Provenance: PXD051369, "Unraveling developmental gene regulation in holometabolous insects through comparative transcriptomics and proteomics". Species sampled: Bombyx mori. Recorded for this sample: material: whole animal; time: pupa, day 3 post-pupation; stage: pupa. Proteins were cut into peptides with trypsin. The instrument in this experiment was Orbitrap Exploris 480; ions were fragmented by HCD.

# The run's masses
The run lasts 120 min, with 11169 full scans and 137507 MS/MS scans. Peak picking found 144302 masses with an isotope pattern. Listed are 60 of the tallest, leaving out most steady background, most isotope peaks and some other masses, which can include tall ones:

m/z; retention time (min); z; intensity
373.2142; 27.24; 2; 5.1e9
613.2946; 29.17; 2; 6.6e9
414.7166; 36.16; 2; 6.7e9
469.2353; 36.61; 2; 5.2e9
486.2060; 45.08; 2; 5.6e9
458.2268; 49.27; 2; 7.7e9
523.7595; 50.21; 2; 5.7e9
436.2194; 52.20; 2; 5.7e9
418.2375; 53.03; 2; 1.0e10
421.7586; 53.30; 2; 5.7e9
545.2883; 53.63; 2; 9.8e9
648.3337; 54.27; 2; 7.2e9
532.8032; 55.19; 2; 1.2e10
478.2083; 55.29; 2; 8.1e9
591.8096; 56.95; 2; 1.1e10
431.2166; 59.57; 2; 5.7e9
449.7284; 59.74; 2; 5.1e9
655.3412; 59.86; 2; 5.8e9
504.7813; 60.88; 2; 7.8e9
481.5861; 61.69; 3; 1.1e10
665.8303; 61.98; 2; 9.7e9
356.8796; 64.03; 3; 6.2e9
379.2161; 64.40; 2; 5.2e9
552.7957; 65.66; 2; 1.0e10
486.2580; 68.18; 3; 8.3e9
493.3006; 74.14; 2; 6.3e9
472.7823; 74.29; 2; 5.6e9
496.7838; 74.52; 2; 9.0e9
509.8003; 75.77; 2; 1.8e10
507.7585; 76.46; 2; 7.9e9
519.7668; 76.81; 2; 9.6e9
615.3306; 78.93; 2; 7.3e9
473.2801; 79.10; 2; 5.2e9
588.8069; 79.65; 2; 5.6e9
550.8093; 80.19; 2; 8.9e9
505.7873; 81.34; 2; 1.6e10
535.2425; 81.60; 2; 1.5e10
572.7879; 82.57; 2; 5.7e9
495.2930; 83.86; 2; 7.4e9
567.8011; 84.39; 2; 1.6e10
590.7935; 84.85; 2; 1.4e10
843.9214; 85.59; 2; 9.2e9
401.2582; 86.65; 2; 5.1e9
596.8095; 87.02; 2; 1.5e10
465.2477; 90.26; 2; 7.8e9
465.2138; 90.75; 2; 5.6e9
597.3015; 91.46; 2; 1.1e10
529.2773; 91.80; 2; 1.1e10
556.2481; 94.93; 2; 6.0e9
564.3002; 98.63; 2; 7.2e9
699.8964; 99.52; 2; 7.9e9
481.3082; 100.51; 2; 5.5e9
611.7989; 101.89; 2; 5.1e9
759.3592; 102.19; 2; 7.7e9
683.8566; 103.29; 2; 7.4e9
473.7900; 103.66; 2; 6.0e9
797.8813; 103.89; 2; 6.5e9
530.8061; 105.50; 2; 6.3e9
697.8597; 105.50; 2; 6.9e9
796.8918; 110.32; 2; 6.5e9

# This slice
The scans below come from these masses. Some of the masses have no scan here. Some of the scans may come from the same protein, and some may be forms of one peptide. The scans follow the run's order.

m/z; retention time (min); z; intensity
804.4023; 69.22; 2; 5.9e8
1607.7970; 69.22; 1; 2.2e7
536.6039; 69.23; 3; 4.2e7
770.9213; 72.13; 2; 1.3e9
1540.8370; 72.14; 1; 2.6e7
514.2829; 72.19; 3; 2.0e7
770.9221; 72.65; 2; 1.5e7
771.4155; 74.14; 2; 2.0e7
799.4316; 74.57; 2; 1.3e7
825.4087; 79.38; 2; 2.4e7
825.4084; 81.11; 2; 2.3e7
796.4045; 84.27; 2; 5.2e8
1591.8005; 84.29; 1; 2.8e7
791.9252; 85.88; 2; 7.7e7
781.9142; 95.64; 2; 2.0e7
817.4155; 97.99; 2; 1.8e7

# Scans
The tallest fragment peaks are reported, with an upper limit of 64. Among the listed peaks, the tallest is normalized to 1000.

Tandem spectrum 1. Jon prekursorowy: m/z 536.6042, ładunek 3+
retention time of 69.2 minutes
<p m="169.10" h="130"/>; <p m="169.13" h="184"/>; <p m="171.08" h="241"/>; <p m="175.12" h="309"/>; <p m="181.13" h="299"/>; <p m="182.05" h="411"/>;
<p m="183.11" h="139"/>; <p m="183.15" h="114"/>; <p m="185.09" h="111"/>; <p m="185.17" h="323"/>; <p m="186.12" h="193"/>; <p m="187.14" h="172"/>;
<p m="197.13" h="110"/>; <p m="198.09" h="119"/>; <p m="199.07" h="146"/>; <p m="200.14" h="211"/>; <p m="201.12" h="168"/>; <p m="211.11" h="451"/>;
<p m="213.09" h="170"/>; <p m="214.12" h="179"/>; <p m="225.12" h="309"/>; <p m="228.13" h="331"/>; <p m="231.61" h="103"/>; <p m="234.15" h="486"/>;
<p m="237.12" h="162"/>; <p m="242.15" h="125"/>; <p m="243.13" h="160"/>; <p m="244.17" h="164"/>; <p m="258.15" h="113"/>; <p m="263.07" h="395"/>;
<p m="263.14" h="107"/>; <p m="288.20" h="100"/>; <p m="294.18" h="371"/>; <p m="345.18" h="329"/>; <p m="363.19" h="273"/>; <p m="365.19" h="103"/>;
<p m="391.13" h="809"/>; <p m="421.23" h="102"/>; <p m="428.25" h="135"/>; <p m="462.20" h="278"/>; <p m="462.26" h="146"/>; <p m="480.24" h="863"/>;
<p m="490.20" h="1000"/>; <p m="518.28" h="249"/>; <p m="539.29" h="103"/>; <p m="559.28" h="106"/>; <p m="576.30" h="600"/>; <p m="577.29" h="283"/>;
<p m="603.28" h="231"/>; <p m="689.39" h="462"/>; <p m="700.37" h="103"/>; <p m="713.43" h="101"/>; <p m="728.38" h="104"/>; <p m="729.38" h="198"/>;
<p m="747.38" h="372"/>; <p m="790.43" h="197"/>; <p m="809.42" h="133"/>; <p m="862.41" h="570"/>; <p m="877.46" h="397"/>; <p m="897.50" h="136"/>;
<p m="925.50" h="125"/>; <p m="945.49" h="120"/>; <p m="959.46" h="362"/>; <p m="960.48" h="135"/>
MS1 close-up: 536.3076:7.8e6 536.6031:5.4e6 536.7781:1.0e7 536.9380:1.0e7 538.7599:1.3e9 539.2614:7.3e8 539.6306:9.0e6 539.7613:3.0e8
Explained peaks:
199.07	b2-CH4SO
234.15	y2
263.07	b2
345.18	y3-H2O
363.19	y3
391.13	b3
428.25	int(VLQS)
462.20	a4
490.20	b4
539.29	b5-CH4SO
559.28	y5-NH3
576.30	y5
603.28	b5
689.39	y6
790.43	y7
877.46	y8
First choice: DM[Oxidation]QVLQSTLNVESK
Confidence: secure

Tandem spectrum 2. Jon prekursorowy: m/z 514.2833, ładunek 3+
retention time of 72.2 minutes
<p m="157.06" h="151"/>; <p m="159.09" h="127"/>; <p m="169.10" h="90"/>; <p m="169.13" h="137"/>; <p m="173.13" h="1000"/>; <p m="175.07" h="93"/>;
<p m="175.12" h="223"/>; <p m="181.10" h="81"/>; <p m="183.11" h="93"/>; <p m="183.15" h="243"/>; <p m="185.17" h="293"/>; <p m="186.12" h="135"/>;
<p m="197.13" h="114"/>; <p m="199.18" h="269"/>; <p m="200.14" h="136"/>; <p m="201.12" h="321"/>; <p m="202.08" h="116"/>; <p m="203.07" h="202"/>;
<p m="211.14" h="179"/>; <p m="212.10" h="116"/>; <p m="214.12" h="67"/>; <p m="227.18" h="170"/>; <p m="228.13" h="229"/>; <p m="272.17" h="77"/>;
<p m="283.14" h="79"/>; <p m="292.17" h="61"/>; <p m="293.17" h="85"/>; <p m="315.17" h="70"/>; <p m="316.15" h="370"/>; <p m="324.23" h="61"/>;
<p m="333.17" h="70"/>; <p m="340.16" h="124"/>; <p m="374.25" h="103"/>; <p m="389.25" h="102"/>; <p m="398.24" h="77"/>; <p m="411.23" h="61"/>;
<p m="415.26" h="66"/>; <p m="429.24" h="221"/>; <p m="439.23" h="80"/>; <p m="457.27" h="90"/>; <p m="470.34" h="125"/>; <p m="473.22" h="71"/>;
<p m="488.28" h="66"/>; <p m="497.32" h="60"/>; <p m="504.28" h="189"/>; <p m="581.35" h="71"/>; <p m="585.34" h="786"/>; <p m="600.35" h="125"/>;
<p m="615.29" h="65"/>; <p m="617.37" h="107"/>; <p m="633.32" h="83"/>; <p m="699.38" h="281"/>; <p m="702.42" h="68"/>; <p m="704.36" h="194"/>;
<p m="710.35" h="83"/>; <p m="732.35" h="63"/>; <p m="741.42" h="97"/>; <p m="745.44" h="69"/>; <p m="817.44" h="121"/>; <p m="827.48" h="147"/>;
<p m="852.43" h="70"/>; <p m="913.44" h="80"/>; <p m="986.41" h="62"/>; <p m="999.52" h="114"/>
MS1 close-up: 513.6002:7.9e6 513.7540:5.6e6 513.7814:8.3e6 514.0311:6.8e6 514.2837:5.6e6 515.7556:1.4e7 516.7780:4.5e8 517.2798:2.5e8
Explained peaks:
175.07	a2
203.07	b2
228.13	int(AGV)
283.14	int(PNA)
293.17	y6++
315.17	int(ISN)
316.15	b3
340.16	int(PNAG)
429.24	b4
439.23	int(PNAGV)
488.28	y5
585.34	y6
699.38	y7
999.52	y10
First choice: SDIIISNVNPNAGVK
Confidence: secure
Probably co-isolated: SIYKPILEYQLAEDGGKK/4 at m/z 513.78, with b2 201.12, y4 389.25, y5 504.28, b6 702.42, y7 704.36, y8 817.44

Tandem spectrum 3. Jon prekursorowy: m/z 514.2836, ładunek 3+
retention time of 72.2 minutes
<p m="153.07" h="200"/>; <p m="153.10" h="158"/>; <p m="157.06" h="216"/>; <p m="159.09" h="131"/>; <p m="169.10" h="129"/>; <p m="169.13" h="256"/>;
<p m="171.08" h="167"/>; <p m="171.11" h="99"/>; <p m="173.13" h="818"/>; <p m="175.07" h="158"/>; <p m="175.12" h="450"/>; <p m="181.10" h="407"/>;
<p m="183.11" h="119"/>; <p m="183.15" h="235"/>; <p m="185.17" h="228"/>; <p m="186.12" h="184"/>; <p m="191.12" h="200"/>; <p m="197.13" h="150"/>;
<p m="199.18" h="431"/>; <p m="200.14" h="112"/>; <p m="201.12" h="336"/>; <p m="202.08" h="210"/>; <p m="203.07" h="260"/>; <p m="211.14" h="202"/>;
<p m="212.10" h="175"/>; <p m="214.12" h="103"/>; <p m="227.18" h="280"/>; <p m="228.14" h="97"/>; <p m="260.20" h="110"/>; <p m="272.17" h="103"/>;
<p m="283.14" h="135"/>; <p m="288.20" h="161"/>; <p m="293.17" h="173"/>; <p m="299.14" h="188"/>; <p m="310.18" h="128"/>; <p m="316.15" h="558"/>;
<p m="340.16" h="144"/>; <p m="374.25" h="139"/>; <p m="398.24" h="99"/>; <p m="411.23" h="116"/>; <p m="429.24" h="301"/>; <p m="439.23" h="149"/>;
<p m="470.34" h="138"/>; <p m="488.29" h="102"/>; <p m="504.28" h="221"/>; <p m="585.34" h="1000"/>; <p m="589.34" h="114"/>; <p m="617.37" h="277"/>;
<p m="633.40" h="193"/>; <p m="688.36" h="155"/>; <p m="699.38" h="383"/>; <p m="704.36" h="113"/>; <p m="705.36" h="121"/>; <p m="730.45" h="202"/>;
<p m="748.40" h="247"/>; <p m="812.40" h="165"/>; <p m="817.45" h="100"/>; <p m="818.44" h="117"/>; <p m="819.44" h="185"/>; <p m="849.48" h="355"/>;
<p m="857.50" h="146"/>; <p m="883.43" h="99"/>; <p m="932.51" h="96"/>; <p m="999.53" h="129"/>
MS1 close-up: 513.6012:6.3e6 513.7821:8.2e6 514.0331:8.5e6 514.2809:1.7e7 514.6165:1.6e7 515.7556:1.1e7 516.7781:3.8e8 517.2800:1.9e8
The same precursor as scan 2 and at about the same time. Shared peaks include that scan's b2, b3, b4, y5, y6, y6++, y7 and y10.
Explained peaks:
175.07	a2
203.07	b2
228.14	int(AGV)
283.14	int(PNA)
293.17	y6++
316.15	b3
340.16	int(PNAG)
429.24	b4
439.23	int(PNAGV)
488.29	y5
585.34	y6
699.38	y7
999.53	y10
First choice: SDIIISNVNPNAGVK
Confidence: secure

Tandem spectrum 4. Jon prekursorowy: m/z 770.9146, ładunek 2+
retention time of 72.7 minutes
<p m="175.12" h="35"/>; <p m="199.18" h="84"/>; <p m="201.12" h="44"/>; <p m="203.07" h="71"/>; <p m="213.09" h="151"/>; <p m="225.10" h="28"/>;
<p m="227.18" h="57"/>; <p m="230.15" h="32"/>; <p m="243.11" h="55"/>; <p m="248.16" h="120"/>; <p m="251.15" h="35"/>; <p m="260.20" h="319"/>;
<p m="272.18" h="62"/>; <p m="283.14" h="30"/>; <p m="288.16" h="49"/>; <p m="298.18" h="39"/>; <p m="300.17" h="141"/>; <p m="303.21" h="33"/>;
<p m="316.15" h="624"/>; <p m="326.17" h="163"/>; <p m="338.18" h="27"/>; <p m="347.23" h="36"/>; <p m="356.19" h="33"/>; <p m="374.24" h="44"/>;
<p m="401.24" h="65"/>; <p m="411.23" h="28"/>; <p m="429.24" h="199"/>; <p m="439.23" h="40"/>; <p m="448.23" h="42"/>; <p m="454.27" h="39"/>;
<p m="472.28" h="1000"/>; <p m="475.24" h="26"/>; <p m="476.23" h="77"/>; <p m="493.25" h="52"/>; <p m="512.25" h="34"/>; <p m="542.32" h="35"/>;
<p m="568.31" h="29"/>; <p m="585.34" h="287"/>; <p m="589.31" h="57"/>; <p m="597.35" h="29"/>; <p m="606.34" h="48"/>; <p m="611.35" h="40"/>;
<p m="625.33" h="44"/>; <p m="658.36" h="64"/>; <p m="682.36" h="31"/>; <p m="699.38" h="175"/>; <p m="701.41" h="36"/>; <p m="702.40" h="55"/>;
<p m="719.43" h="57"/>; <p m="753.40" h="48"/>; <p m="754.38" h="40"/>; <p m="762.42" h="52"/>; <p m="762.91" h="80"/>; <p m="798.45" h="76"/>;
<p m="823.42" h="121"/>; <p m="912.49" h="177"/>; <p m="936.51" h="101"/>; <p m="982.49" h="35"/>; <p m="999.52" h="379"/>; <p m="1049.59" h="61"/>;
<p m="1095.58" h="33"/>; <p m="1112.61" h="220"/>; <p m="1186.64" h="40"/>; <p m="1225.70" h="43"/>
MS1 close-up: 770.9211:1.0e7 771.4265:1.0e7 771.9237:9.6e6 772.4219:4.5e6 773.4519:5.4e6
Same neutral mass as scan 2, in a different charge state. Shared peaks include that scan's b2, b3, b4, y6, y7 and y10.
Explained peaks:
199.18	int(II-CO)
201.12	int(IS)
203.07	b2
227.18	int(II)
243.11	int(NAG)
283.14	int(PNA)
288.16	a3
303.21	y3
316.15	b3
374.24	y4
401.24	a4
429.24	b4
439.23	int(PNAGV)
448.23	y9-NH3++
542.32	b5
568.31	y6-NH3
585.34	y6
682.36	y7-NH3
699.38	y7
798.45	y8
912.49	y9
982.49	y10-NH3
999.52	y10
1095.58	y11-NH3
1112.61	y11
1225.70	y12
First choice: SDIIISNVNPNAGVK
Confidence: probable

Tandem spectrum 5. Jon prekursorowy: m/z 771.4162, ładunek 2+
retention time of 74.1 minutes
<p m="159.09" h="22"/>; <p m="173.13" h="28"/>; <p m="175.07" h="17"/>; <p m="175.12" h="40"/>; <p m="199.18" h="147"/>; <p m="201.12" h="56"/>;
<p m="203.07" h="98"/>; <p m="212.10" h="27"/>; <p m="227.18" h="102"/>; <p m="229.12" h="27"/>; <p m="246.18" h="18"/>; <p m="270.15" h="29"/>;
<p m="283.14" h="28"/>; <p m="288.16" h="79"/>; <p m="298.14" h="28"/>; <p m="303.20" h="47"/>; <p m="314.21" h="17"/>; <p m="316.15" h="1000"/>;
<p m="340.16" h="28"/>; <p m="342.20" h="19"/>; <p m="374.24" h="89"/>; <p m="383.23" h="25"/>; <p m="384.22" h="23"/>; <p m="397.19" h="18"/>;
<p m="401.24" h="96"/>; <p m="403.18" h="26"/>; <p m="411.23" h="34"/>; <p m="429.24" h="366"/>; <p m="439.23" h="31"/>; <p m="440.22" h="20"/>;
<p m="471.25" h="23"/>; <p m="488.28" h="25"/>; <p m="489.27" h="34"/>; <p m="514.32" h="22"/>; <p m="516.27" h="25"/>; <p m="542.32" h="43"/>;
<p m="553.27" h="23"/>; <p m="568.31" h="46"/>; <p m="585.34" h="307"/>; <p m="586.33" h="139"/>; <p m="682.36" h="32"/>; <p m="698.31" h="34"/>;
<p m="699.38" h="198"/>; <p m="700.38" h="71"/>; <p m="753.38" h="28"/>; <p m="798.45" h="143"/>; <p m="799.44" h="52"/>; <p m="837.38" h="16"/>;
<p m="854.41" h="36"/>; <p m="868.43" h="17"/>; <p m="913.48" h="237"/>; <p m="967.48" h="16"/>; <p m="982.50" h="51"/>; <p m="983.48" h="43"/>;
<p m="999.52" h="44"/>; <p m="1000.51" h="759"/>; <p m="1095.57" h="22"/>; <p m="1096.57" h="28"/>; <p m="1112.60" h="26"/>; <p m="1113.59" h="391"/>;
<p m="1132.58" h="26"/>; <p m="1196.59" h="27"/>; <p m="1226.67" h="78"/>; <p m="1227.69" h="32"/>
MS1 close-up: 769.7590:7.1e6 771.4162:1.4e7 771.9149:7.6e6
Relative to scan 3, the neutral mass is about 0.99 Da heavier. Shared peaks include scan 3's b2, b3, b4, y5, y6 and y7. Shifted by that mass: scan 3's y10 to 1000.51.
Explained peaks:
173.13	int(IS-CO)
175.07	a2
199.18	int(II-CO)
201.12	int(IS)
203.07	b2
212.10	int(NP)
227.18	int(II)
229.12	int(DI)
246.18	y2
283.14	int(PNA)
288.16	a3
298.14	b3-H2O
303.20	y3
314.21	int(IIS)
316.15	b3
340.16	int(PNAG)
342.20	int(DII)
374.24	y4
397.19	int(NPNA)
401.24	a4
411.23	b4-H2O
429.24	b4
439.23	int(PNAGV)
488.28	y5
514.32	a5
542.32	b5
568.31	y6-NH3
585.34	y6
682.36	y7-NH3
699.38	y7
798.45	y8
913.48	y9
982.50	y10-H2O
983.48	y10-NH3
1000.51	y10
1095.57	y11-H2O
1096.57	y11-NH3
1113.59	y11
1226.67	y12
First choice: SDIIISN[Deamidated]VNPNAGVK
Confidence: secure

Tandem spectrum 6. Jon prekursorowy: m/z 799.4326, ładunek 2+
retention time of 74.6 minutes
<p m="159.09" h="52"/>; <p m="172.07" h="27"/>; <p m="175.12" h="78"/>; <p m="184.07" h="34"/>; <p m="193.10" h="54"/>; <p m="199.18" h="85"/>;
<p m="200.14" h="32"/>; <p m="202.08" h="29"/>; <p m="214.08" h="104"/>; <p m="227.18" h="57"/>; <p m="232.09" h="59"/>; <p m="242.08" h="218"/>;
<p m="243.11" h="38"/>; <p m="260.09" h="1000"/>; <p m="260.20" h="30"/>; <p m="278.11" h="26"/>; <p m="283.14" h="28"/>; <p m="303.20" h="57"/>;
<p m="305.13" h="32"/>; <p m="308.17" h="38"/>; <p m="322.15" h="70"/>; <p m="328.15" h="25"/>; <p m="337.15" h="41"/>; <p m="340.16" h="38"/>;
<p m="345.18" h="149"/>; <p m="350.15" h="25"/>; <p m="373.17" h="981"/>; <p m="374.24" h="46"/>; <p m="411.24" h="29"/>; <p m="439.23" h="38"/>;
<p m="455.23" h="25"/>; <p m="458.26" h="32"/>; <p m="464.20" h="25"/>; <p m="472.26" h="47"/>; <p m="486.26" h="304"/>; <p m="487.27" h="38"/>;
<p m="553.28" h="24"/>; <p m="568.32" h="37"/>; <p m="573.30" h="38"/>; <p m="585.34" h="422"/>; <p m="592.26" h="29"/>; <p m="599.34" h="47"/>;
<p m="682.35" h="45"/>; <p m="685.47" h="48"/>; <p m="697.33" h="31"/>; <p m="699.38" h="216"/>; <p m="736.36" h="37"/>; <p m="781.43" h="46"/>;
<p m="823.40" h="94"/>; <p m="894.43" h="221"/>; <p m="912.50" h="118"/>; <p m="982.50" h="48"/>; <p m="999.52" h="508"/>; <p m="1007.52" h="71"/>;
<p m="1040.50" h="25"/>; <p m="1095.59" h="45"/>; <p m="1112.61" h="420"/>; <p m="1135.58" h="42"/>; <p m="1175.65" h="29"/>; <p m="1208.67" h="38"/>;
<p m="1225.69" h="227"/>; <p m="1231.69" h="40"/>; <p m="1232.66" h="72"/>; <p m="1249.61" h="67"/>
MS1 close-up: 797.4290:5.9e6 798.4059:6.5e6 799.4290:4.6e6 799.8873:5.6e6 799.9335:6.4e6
Against scan 3, the neutral mass is about 57.02 Da heavier. Recurring here: scan 3's y6, y7 and y10. Shifted by that mass: that scan's b2 to 260.09, b3 to 373.17, b4 to 486.26.
Explained peaks:
184.07	int(SN-H2O)
199.18	int(II-CO)
202.08	int(SN)
227.18	int(II)
232.09	a2
242.08	b2-H2O
243.11	int(NAG)
260.09	b2
283.14	int(PNA)
303.20	y3
340.16	int(PNAG)
345.18	a3
373.17	b3
374.24	y4
439.23	int(PNAGV)
458.26	a4
486.26	b4
585.34	y6
599.34	b5
682.35	y7-NH3
699.38	y7
912.50	y9
982.50	y10-NH3
999.52	y10
1095.59	y11-NH3
1112.61	y11
1208.67	y12-NH3
1225.69	y12
First choice: [Carbamidomethyl]-SDIIISNVNPNAGVK
Confidence: favoured

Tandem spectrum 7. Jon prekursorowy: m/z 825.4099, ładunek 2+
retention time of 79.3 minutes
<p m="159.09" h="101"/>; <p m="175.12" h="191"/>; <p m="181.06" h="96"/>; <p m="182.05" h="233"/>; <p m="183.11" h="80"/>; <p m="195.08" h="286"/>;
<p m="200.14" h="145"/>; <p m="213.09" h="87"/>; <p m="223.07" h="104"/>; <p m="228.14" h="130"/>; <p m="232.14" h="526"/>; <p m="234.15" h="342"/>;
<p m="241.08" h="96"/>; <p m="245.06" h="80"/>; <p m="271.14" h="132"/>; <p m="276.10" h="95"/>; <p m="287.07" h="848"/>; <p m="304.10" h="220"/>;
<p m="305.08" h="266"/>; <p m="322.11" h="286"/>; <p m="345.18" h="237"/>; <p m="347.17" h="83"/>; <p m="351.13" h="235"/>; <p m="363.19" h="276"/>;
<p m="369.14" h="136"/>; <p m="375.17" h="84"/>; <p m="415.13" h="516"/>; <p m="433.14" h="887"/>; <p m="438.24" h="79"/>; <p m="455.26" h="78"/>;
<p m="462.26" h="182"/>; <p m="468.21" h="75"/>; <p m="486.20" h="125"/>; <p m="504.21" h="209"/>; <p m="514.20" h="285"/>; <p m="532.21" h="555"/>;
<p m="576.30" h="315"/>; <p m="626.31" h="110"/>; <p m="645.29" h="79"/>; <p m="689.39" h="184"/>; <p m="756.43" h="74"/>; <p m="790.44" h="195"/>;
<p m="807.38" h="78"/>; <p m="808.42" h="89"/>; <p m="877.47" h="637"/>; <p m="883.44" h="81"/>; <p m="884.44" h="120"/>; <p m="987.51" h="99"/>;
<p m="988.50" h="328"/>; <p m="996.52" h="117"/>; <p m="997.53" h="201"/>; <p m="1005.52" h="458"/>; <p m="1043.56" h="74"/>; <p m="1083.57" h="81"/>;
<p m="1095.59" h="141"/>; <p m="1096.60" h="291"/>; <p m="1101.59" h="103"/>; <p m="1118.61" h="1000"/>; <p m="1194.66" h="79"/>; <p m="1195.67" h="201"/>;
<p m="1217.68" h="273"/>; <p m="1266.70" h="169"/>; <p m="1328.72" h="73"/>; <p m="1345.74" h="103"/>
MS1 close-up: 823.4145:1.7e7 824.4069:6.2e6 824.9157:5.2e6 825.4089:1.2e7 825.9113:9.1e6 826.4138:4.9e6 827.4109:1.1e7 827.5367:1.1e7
Relative to scan 1, the neutral mass is about 42.01 Da heavier. Recurring here: that scan's y2, y3, y5, y6 and y8. Shifted by that mass: scan 1's b2 to 305.08, b3 to 433.14, b4 to 532.21, b5 to 645.29.
Explained peaks:
200.14	int(QV-CO)
228.14	int(QV)
234.15	y2
241.08	b2-CH4SO
276.10	int(M[Oxidation]Q)
287.07	b2-H2O
305.08	b2
345.18	y3-H2O
363.19	y3
369.14	b3-CH4SO
375.17	int(M[Oxidation]QV)
415.13	b3-H2O
433.14	b3
462.26	y4
468.21	b4-CH4SO
504.21	a4
514.20	b4-H2O
532.21	b4
576.30	y5
645.29	b5
689.39	y6
877.47	y8
987.51	y9-H2O
988.50	y9-NH3
1005.52	y9
1101.59	y10-NH3
1118.61	y10
1217.68	y11
1328.72	y12-NH3
1345.74	y12
First choice: [Acetyl]-DM[Oxidation]QVLQSTLNVESK
Confidence: favoured

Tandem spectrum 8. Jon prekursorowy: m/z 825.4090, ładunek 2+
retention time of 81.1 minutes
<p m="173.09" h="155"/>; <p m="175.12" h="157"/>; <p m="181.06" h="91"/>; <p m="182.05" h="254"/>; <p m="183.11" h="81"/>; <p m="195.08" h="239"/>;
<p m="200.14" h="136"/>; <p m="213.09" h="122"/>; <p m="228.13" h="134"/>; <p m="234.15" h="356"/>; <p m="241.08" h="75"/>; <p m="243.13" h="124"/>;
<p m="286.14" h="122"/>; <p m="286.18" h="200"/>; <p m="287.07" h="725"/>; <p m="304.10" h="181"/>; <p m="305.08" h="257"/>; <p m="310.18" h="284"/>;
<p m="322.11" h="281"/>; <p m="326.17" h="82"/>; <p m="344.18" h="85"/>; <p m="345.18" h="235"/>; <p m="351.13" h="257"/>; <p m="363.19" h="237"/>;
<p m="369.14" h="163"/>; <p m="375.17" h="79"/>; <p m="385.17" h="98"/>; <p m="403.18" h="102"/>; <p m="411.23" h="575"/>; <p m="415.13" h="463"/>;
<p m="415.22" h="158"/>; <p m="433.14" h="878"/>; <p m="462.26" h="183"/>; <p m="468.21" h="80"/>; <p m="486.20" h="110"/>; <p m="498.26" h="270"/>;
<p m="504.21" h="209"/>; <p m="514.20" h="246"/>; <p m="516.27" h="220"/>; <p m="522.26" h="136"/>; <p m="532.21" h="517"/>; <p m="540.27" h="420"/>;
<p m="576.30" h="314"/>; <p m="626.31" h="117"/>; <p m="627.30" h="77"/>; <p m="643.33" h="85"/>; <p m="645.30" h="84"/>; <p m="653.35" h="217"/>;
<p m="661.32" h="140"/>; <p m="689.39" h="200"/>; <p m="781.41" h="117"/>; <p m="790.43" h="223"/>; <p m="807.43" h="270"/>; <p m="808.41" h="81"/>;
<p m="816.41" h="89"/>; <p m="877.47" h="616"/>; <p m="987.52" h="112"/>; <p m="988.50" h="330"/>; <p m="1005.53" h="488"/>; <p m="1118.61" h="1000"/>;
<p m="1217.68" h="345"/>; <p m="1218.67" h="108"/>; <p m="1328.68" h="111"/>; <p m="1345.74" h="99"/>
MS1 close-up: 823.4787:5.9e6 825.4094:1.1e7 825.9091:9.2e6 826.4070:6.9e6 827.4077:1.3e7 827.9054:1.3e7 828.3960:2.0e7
Relative to scan 1, this peptide measures about 42.01 Da heavier. Recurring here: scan 1's y2, y3, y5, y6, y7 and y8. Moved by the same mass: that scan's b2 to 305.08, b3 to 433.14, b4 to 532.21, b5 to 645.30.
Explained peaks:
200.14	int(QV-CO)
228.13	int(QV)
234.15	y2
241.08	b2-CH4SO
287.07	b2-H2O
305.08	b2
345.18	y3-H2O
363.19	y3
369.14	b3-CH4SO
375.17	int(M[Oxidation]QV)
415.13	b3-H2O
433.14	b3
462.26	y4
468.21	b4-CH4SO
514.20	b4-H2O
532.21	b4
576.30	y5
645.30	b5
689.39	y6
790.43	y7
816.41	prec-H2O++
877.47	y8
987.52	y9-H2O
988.50	y9-NH3
1005.53	y9
1118.61	y10
1217.68	y11
1345.74	y12
First choice: [Acetyl]-DM[Oxidation]QVLQSTLNVESK
Confidence: favoured

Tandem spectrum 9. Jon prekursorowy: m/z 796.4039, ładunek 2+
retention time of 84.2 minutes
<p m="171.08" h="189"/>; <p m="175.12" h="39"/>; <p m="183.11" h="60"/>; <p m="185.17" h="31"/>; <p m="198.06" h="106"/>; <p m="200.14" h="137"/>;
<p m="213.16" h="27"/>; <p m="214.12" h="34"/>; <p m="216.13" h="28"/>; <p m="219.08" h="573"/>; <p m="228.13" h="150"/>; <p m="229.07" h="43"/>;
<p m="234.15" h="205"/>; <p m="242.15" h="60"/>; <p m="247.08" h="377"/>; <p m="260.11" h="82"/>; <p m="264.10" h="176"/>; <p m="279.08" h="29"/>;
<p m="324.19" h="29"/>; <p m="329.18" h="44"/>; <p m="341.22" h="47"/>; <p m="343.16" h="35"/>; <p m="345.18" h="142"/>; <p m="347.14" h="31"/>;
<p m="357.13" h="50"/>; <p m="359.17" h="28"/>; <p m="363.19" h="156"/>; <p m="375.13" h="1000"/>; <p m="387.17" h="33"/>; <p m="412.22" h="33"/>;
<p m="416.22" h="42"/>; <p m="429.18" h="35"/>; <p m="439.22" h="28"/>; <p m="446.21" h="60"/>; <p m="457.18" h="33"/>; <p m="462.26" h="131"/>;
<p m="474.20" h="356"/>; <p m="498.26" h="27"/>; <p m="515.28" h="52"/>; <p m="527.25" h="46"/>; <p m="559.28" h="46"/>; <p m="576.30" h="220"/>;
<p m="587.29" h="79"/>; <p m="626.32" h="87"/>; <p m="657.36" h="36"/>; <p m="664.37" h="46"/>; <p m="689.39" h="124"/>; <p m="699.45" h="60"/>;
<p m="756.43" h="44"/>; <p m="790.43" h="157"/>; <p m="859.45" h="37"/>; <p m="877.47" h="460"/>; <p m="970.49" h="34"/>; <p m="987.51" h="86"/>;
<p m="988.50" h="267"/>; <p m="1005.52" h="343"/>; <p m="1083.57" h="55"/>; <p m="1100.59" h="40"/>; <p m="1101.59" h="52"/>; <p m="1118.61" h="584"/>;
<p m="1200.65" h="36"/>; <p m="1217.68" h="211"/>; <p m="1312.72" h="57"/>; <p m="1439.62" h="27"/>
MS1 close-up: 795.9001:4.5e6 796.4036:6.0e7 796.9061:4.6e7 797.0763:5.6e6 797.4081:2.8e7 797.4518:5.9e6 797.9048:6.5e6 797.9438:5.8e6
Relative to scan 1, the neutral mass is about 16.00 Da lighter. Recurring here: scan 1's y2, y3, y5, y6, y7 and y8. Shifted by that mass: scan 1's b2 to 247.08, b3 to 375.13, b4 to 474.20, b5 to 587.29.
Explained peaks:
185.17	int(VL-CO)
200.14	int(QV-CO)
213.16	int(VL)
214.12	int(NV)
216.13	y2-H2O
219.08	a2
228.13	int(QV)
229.07	b2-H2O
234.15	y2
242.15	int(LQ)
247.08	b2
260.11	int(MQ)
329.18	int(LQS)
341.22	int(QVL)
343.16	int(NVE)
345.18	y3-H2O
347.14	a3
357.13	b3-H2O
359.17	int(MQV)
363.19	y3
375.13	b3
416.22	int(STLN)
446.21	a4
457.18	b4-NH3
462.26	y4
474.20	b4
559.28	y5-NH3
576.30	y5
587.29	b5
664.37	y12-H2O++
689.39	y6
790.43	y7
859.45	y8-H2O
877.47	y8
987.51	y9-H2O
988.50	y9-NH3
1005.52	y9
1100.59	y10-H2O
1101.59	y10-NH3
1118.61	y10
1200.65	y11-NH3
1217.68	y11
First choice: DMQVLQSTLNVESK
Confidence: secure

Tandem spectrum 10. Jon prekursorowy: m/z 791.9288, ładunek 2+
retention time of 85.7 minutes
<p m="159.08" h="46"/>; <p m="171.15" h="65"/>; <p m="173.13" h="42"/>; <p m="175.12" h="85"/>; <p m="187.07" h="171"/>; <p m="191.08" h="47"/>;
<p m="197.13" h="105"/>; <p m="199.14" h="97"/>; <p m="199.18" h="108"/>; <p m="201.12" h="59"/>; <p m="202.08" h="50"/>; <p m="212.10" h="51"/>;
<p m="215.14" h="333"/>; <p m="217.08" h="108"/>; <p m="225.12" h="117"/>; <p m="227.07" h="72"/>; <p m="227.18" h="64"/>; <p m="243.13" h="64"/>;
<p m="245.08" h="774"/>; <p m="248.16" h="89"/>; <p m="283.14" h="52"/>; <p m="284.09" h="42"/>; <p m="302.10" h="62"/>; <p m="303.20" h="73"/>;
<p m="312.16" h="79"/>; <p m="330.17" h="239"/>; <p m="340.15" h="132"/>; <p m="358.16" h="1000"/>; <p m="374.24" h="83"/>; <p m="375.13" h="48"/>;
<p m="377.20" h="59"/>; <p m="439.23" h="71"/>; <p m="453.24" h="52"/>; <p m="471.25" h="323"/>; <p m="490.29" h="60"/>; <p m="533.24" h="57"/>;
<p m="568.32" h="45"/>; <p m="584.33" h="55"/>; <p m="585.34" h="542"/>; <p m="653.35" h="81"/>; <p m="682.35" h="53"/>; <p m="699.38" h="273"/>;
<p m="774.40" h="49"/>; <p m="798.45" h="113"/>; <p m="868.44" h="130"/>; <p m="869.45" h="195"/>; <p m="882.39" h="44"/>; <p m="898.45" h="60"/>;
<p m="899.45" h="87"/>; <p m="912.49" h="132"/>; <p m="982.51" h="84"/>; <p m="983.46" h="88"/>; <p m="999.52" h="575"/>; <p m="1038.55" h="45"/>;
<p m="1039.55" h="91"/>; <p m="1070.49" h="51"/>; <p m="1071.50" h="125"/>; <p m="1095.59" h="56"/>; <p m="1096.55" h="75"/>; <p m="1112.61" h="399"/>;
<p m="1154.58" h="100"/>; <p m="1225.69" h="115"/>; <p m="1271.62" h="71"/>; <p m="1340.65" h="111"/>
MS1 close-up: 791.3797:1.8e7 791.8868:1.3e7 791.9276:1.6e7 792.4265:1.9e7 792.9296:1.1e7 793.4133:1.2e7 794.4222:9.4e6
Against scan 3, this peptide measures about 42.01 Da heavier. The peaks in common include that scan's y6, y7 and y10. Shifted by that mass: that scan's b2 to 245.08, b3 to 358.16, b4 to 471.25.
Explained peaks:
173.13	int(IS-CO)
199.18	int(II-CO)
201.12	int(IS)
202.08	int(SN)
212.10	int(NP)
217.08	a2
227.07	b2-H2O
227.18	int(II)
245.08	b2
283.14	int(PNA)
303.20	y3
330.17	a3
340.15	b3-H2O
358.16	b3
374.24	y4
439.23	int(PNAGV)
453.24	b4-H2O
471.25	b4
568.32	y6-NH3
584.33	b5
585.34	y6
653.35	b6-H2O
682.35	y7-NH3
699.38	y7
798.45	y8
912.49	y9
999.52	y10
1112.61	y11
1225.69	y12
First choice: [Acetyl]-SDIIISNVNPNAGVK
Confidence: favoured

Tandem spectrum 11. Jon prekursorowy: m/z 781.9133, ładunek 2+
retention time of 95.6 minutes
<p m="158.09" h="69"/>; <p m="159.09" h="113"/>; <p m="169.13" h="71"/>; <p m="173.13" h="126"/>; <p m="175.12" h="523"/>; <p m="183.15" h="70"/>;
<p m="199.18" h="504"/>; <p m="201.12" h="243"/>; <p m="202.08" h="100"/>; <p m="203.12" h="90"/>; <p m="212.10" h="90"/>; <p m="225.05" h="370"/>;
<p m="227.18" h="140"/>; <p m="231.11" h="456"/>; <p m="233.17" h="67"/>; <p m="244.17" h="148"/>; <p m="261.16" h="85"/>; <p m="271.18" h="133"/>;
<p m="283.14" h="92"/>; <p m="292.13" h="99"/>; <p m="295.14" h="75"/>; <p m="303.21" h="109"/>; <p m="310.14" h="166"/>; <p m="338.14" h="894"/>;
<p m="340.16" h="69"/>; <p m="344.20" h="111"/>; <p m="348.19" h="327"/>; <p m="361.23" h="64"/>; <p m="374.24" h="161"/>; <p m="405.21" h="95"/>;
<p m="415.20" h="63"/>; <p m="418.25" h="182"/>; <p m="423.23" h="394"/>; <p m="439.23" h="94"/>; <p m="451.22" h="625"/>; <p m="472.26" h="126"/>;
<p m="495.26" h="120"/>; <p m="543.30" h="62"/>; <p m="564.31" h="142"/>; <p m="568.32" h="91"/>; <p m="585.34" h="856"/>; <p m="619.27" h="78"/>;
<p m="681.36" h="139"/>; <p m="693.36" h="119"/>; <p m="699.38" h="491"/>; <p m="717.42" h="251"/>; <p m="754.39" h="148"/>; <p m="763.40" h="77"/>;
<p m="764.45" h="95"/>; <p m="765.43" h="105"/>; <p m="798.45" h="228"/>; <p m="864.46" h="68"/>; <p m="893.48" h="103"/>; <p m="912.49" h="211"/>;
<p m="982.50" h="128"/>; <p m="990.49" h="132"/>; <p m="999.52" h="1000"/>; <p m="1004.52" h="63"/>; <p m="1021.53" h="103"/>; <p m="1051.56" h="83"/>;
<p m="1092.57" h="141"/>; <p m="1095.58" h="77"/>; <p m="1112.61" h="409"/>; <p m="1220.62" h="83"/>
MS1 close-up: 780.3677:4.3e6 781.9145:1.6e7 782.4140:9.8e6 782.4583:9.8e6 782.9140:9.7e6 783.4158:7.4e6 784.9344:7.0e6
Compared with scan 3, the neutral mass is about 21.98 Da heavier. Recurring here: scan 3's y6, y7 and y10. Shifted by that mass: scan 3's b2 to 225.05, b3 to 338.14, b4 to 451.22.
Explained peaks:
173.13	int(IS-CO)
199.18	int(II-CO)
201.12	int(IS)
202.08	int(SN)
212.10	int(NP)
225.05	b2
227.18	int(II)
283.14	int(PNA)
303.21	y3
310.14	a3
338.14	b3
374.24	y4
415.20	int(SNVN)
423.23	a4
439.23	int(PNAGV)
451.22	b4
564.31	b5
568.32	y6-NH3
585.34	y6
699.38	y7
798.45	y8
864.46	b8
912.49	y9
982.50	y10-NH3
999.52	y10
1095.58	y11-NH3
1112.61	y11
First choice: SDIIISNVNPNAGVK with a sodium ion in place of a proton (+21.982 Da) (unlocalised)
Confidence: probable

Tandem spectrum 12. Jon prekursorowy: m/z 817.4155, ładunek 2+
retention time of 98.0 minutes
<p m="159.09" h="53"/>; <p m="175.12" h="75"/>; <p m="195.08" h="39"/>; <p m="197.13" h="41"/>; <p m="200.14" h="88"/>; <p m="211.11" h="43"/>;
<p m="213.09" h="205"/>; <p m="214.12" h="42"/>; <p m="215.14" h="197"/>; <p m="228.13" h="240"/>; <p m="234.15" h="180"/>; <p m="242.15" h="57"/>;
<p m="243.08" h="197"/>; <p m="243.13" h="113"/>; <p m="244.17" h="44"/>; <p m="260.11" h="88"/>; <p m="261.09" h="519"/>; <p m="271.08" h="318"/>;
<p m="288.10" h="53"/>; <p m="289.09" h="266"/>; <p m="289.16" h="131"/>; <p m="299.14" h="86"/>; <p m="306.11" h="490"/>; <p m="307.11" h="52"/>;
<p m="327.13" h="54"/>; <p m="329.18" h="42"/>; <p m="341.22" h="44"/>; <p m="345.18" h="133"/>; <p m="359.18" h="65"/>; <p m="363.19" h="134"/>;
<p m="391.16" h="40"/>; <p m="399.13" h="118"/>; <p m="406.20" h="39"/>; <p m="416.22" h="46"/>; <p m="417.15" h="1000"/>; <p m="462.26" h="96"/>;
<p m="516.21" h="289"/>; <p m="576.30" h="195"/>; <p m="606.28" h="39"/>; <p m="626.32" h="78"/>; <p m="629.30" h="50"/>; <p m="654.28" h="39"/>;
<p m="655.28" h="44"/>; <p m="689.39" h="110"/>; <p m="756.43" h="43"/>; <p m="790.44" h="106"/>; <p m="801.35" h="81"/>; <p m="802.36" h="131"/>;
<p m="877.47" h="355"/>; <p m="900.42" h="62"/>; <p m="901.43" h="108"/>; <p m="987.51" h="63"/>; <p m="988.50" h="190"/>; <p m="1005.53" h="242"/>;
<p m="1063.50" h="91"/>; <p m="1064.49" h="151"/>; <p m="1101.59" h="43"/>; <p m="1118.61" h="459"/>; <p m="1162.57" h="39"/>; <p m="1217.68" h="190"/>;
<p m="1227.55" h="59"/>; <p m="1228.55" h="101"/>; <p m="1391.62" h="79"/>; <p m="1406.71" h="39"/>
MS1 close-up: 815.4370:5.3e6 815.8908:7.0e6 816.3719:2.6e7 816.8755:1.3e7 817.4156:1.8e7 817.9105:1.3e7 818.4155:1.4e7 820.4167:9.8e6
Against scan 1, this peptide measures about 26.03 Da heavier. Shared peaks include that scan's y2, y3, y5, y6, y7 and y8. Shifted by that mass: that scan's b3 to 417.15, b4 to 516.21, b5 to 629.30.
Explained peaks:
197.13	int(TL-H2O)
200.14	int(QV-CO)
214.12	int(NV)
215.14	int(TL)
228.13	int(QV)
234.15	y2
242.15	int(LQ)
261.09	a2
271.08	b2-H2O
289.09	b2
329.18	int(LQS)
341.22	int(QVL)
345.18	y3-H2O
363.19	y3
399.13	b3-H2O
416.22	int(STLN)
417.15	b3
462.26	y4
516.21	b4
576.30	y5
629.30	b5
689.39	y6
790.44	y7
877.47	y8
987.51	y9-H2O
988.50	y9-NH3
1005.53	y9
1101.59	y10-NH3
1118.61	y10
1217.68	y11
First choice: [Delta:H(2)C(2)]-DM[Oxidation]QVLQSTLNVESK
Confidence: probable

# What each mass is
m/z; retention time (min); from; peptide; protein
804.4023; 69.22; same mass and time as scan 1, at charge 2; DM[Oxidation]QVLQSTLNVESK; Apolipophorins (A0A8R2AHC4)
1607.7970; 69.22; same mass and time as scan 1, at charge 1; DM[Oxidation]QVLQSTLNVESK; Apolipophorins (A0A8R2AHC4)
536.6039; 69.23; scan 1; DM[Oxidation]QVLQSTLNVESK; Apolipophorins (A0A8R2AHC4)
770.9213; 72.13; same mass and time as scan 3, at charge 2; SDIIISNVNPNAGVK; Apolipophorins (A0A8R2AHC4)
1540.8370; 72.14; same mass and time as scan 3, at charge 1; SDIIISNVNPNAGVK; Apolipophorins (A0A8R2AHC4)
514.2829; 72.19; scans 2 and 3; SDIIISNVNPNAGVK; Apolipophorins (A0A8R2AHC4)
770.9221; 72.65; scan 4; SDIIISNVNPNAGVK; Apolipophorins (A0A8R2AHC4)
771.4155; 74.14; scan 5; SDIIISN[Deamidated]VNPNAGVK; Apolipophorins (A0A8R2AHC4)
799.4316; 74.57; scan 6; [Carbamidomethyl]-SDIIISNVNPNAGVK (uncertain); Apolipophorins (A0A8R2AHC4), if the peptide is right
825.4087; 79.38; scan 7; [Acetyl]-DM[Oxidation]QVLQSTLNVESK (uncertain); Apolipophorins (A0A8R2AHC4), if the peptide is right
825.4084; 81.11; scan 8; [Acetyl]-DM[Oxidation]QVLQSTLNVESK (uncertain); Apolipophorins (A0A8R2AHC4), if the peptide is right
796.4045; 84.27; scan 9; DMQVLQSTLNVESK; Apolipophorins (A0A8R2AHC4)
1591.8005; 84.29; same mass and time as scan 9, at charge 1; DMQVLQSTLNVESK; Apolipophorins (A0A8R2AHC4)
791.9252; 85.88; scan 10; [Acetyl]-SDIIISNVNPNAGVK (uncertain); Apolipophorins (A0A8R2AHC4), if the peptide is right
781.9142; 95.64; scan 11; SDIIISNVNPNAGVK plus a sodium ion in place of a proton (+21.982 Da), site not determined; Apolipophorins (A0A8R2AHC4)
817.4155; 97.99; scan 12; [Delta:H(2)C(2)]-DM[Oxidation]QVLQSTLNVESK; Apolipophorins (A0A8R2AHC4)

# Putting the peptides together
- Scans 1, 2, 3, 4, 5, 9, 11 and 12: 2 peptides of Apolipophorins (A0A8R2AHC4). These scans cover residues 192-220 of its 3317 residues. Scans 6, 7, 8 and 10 may belong here too.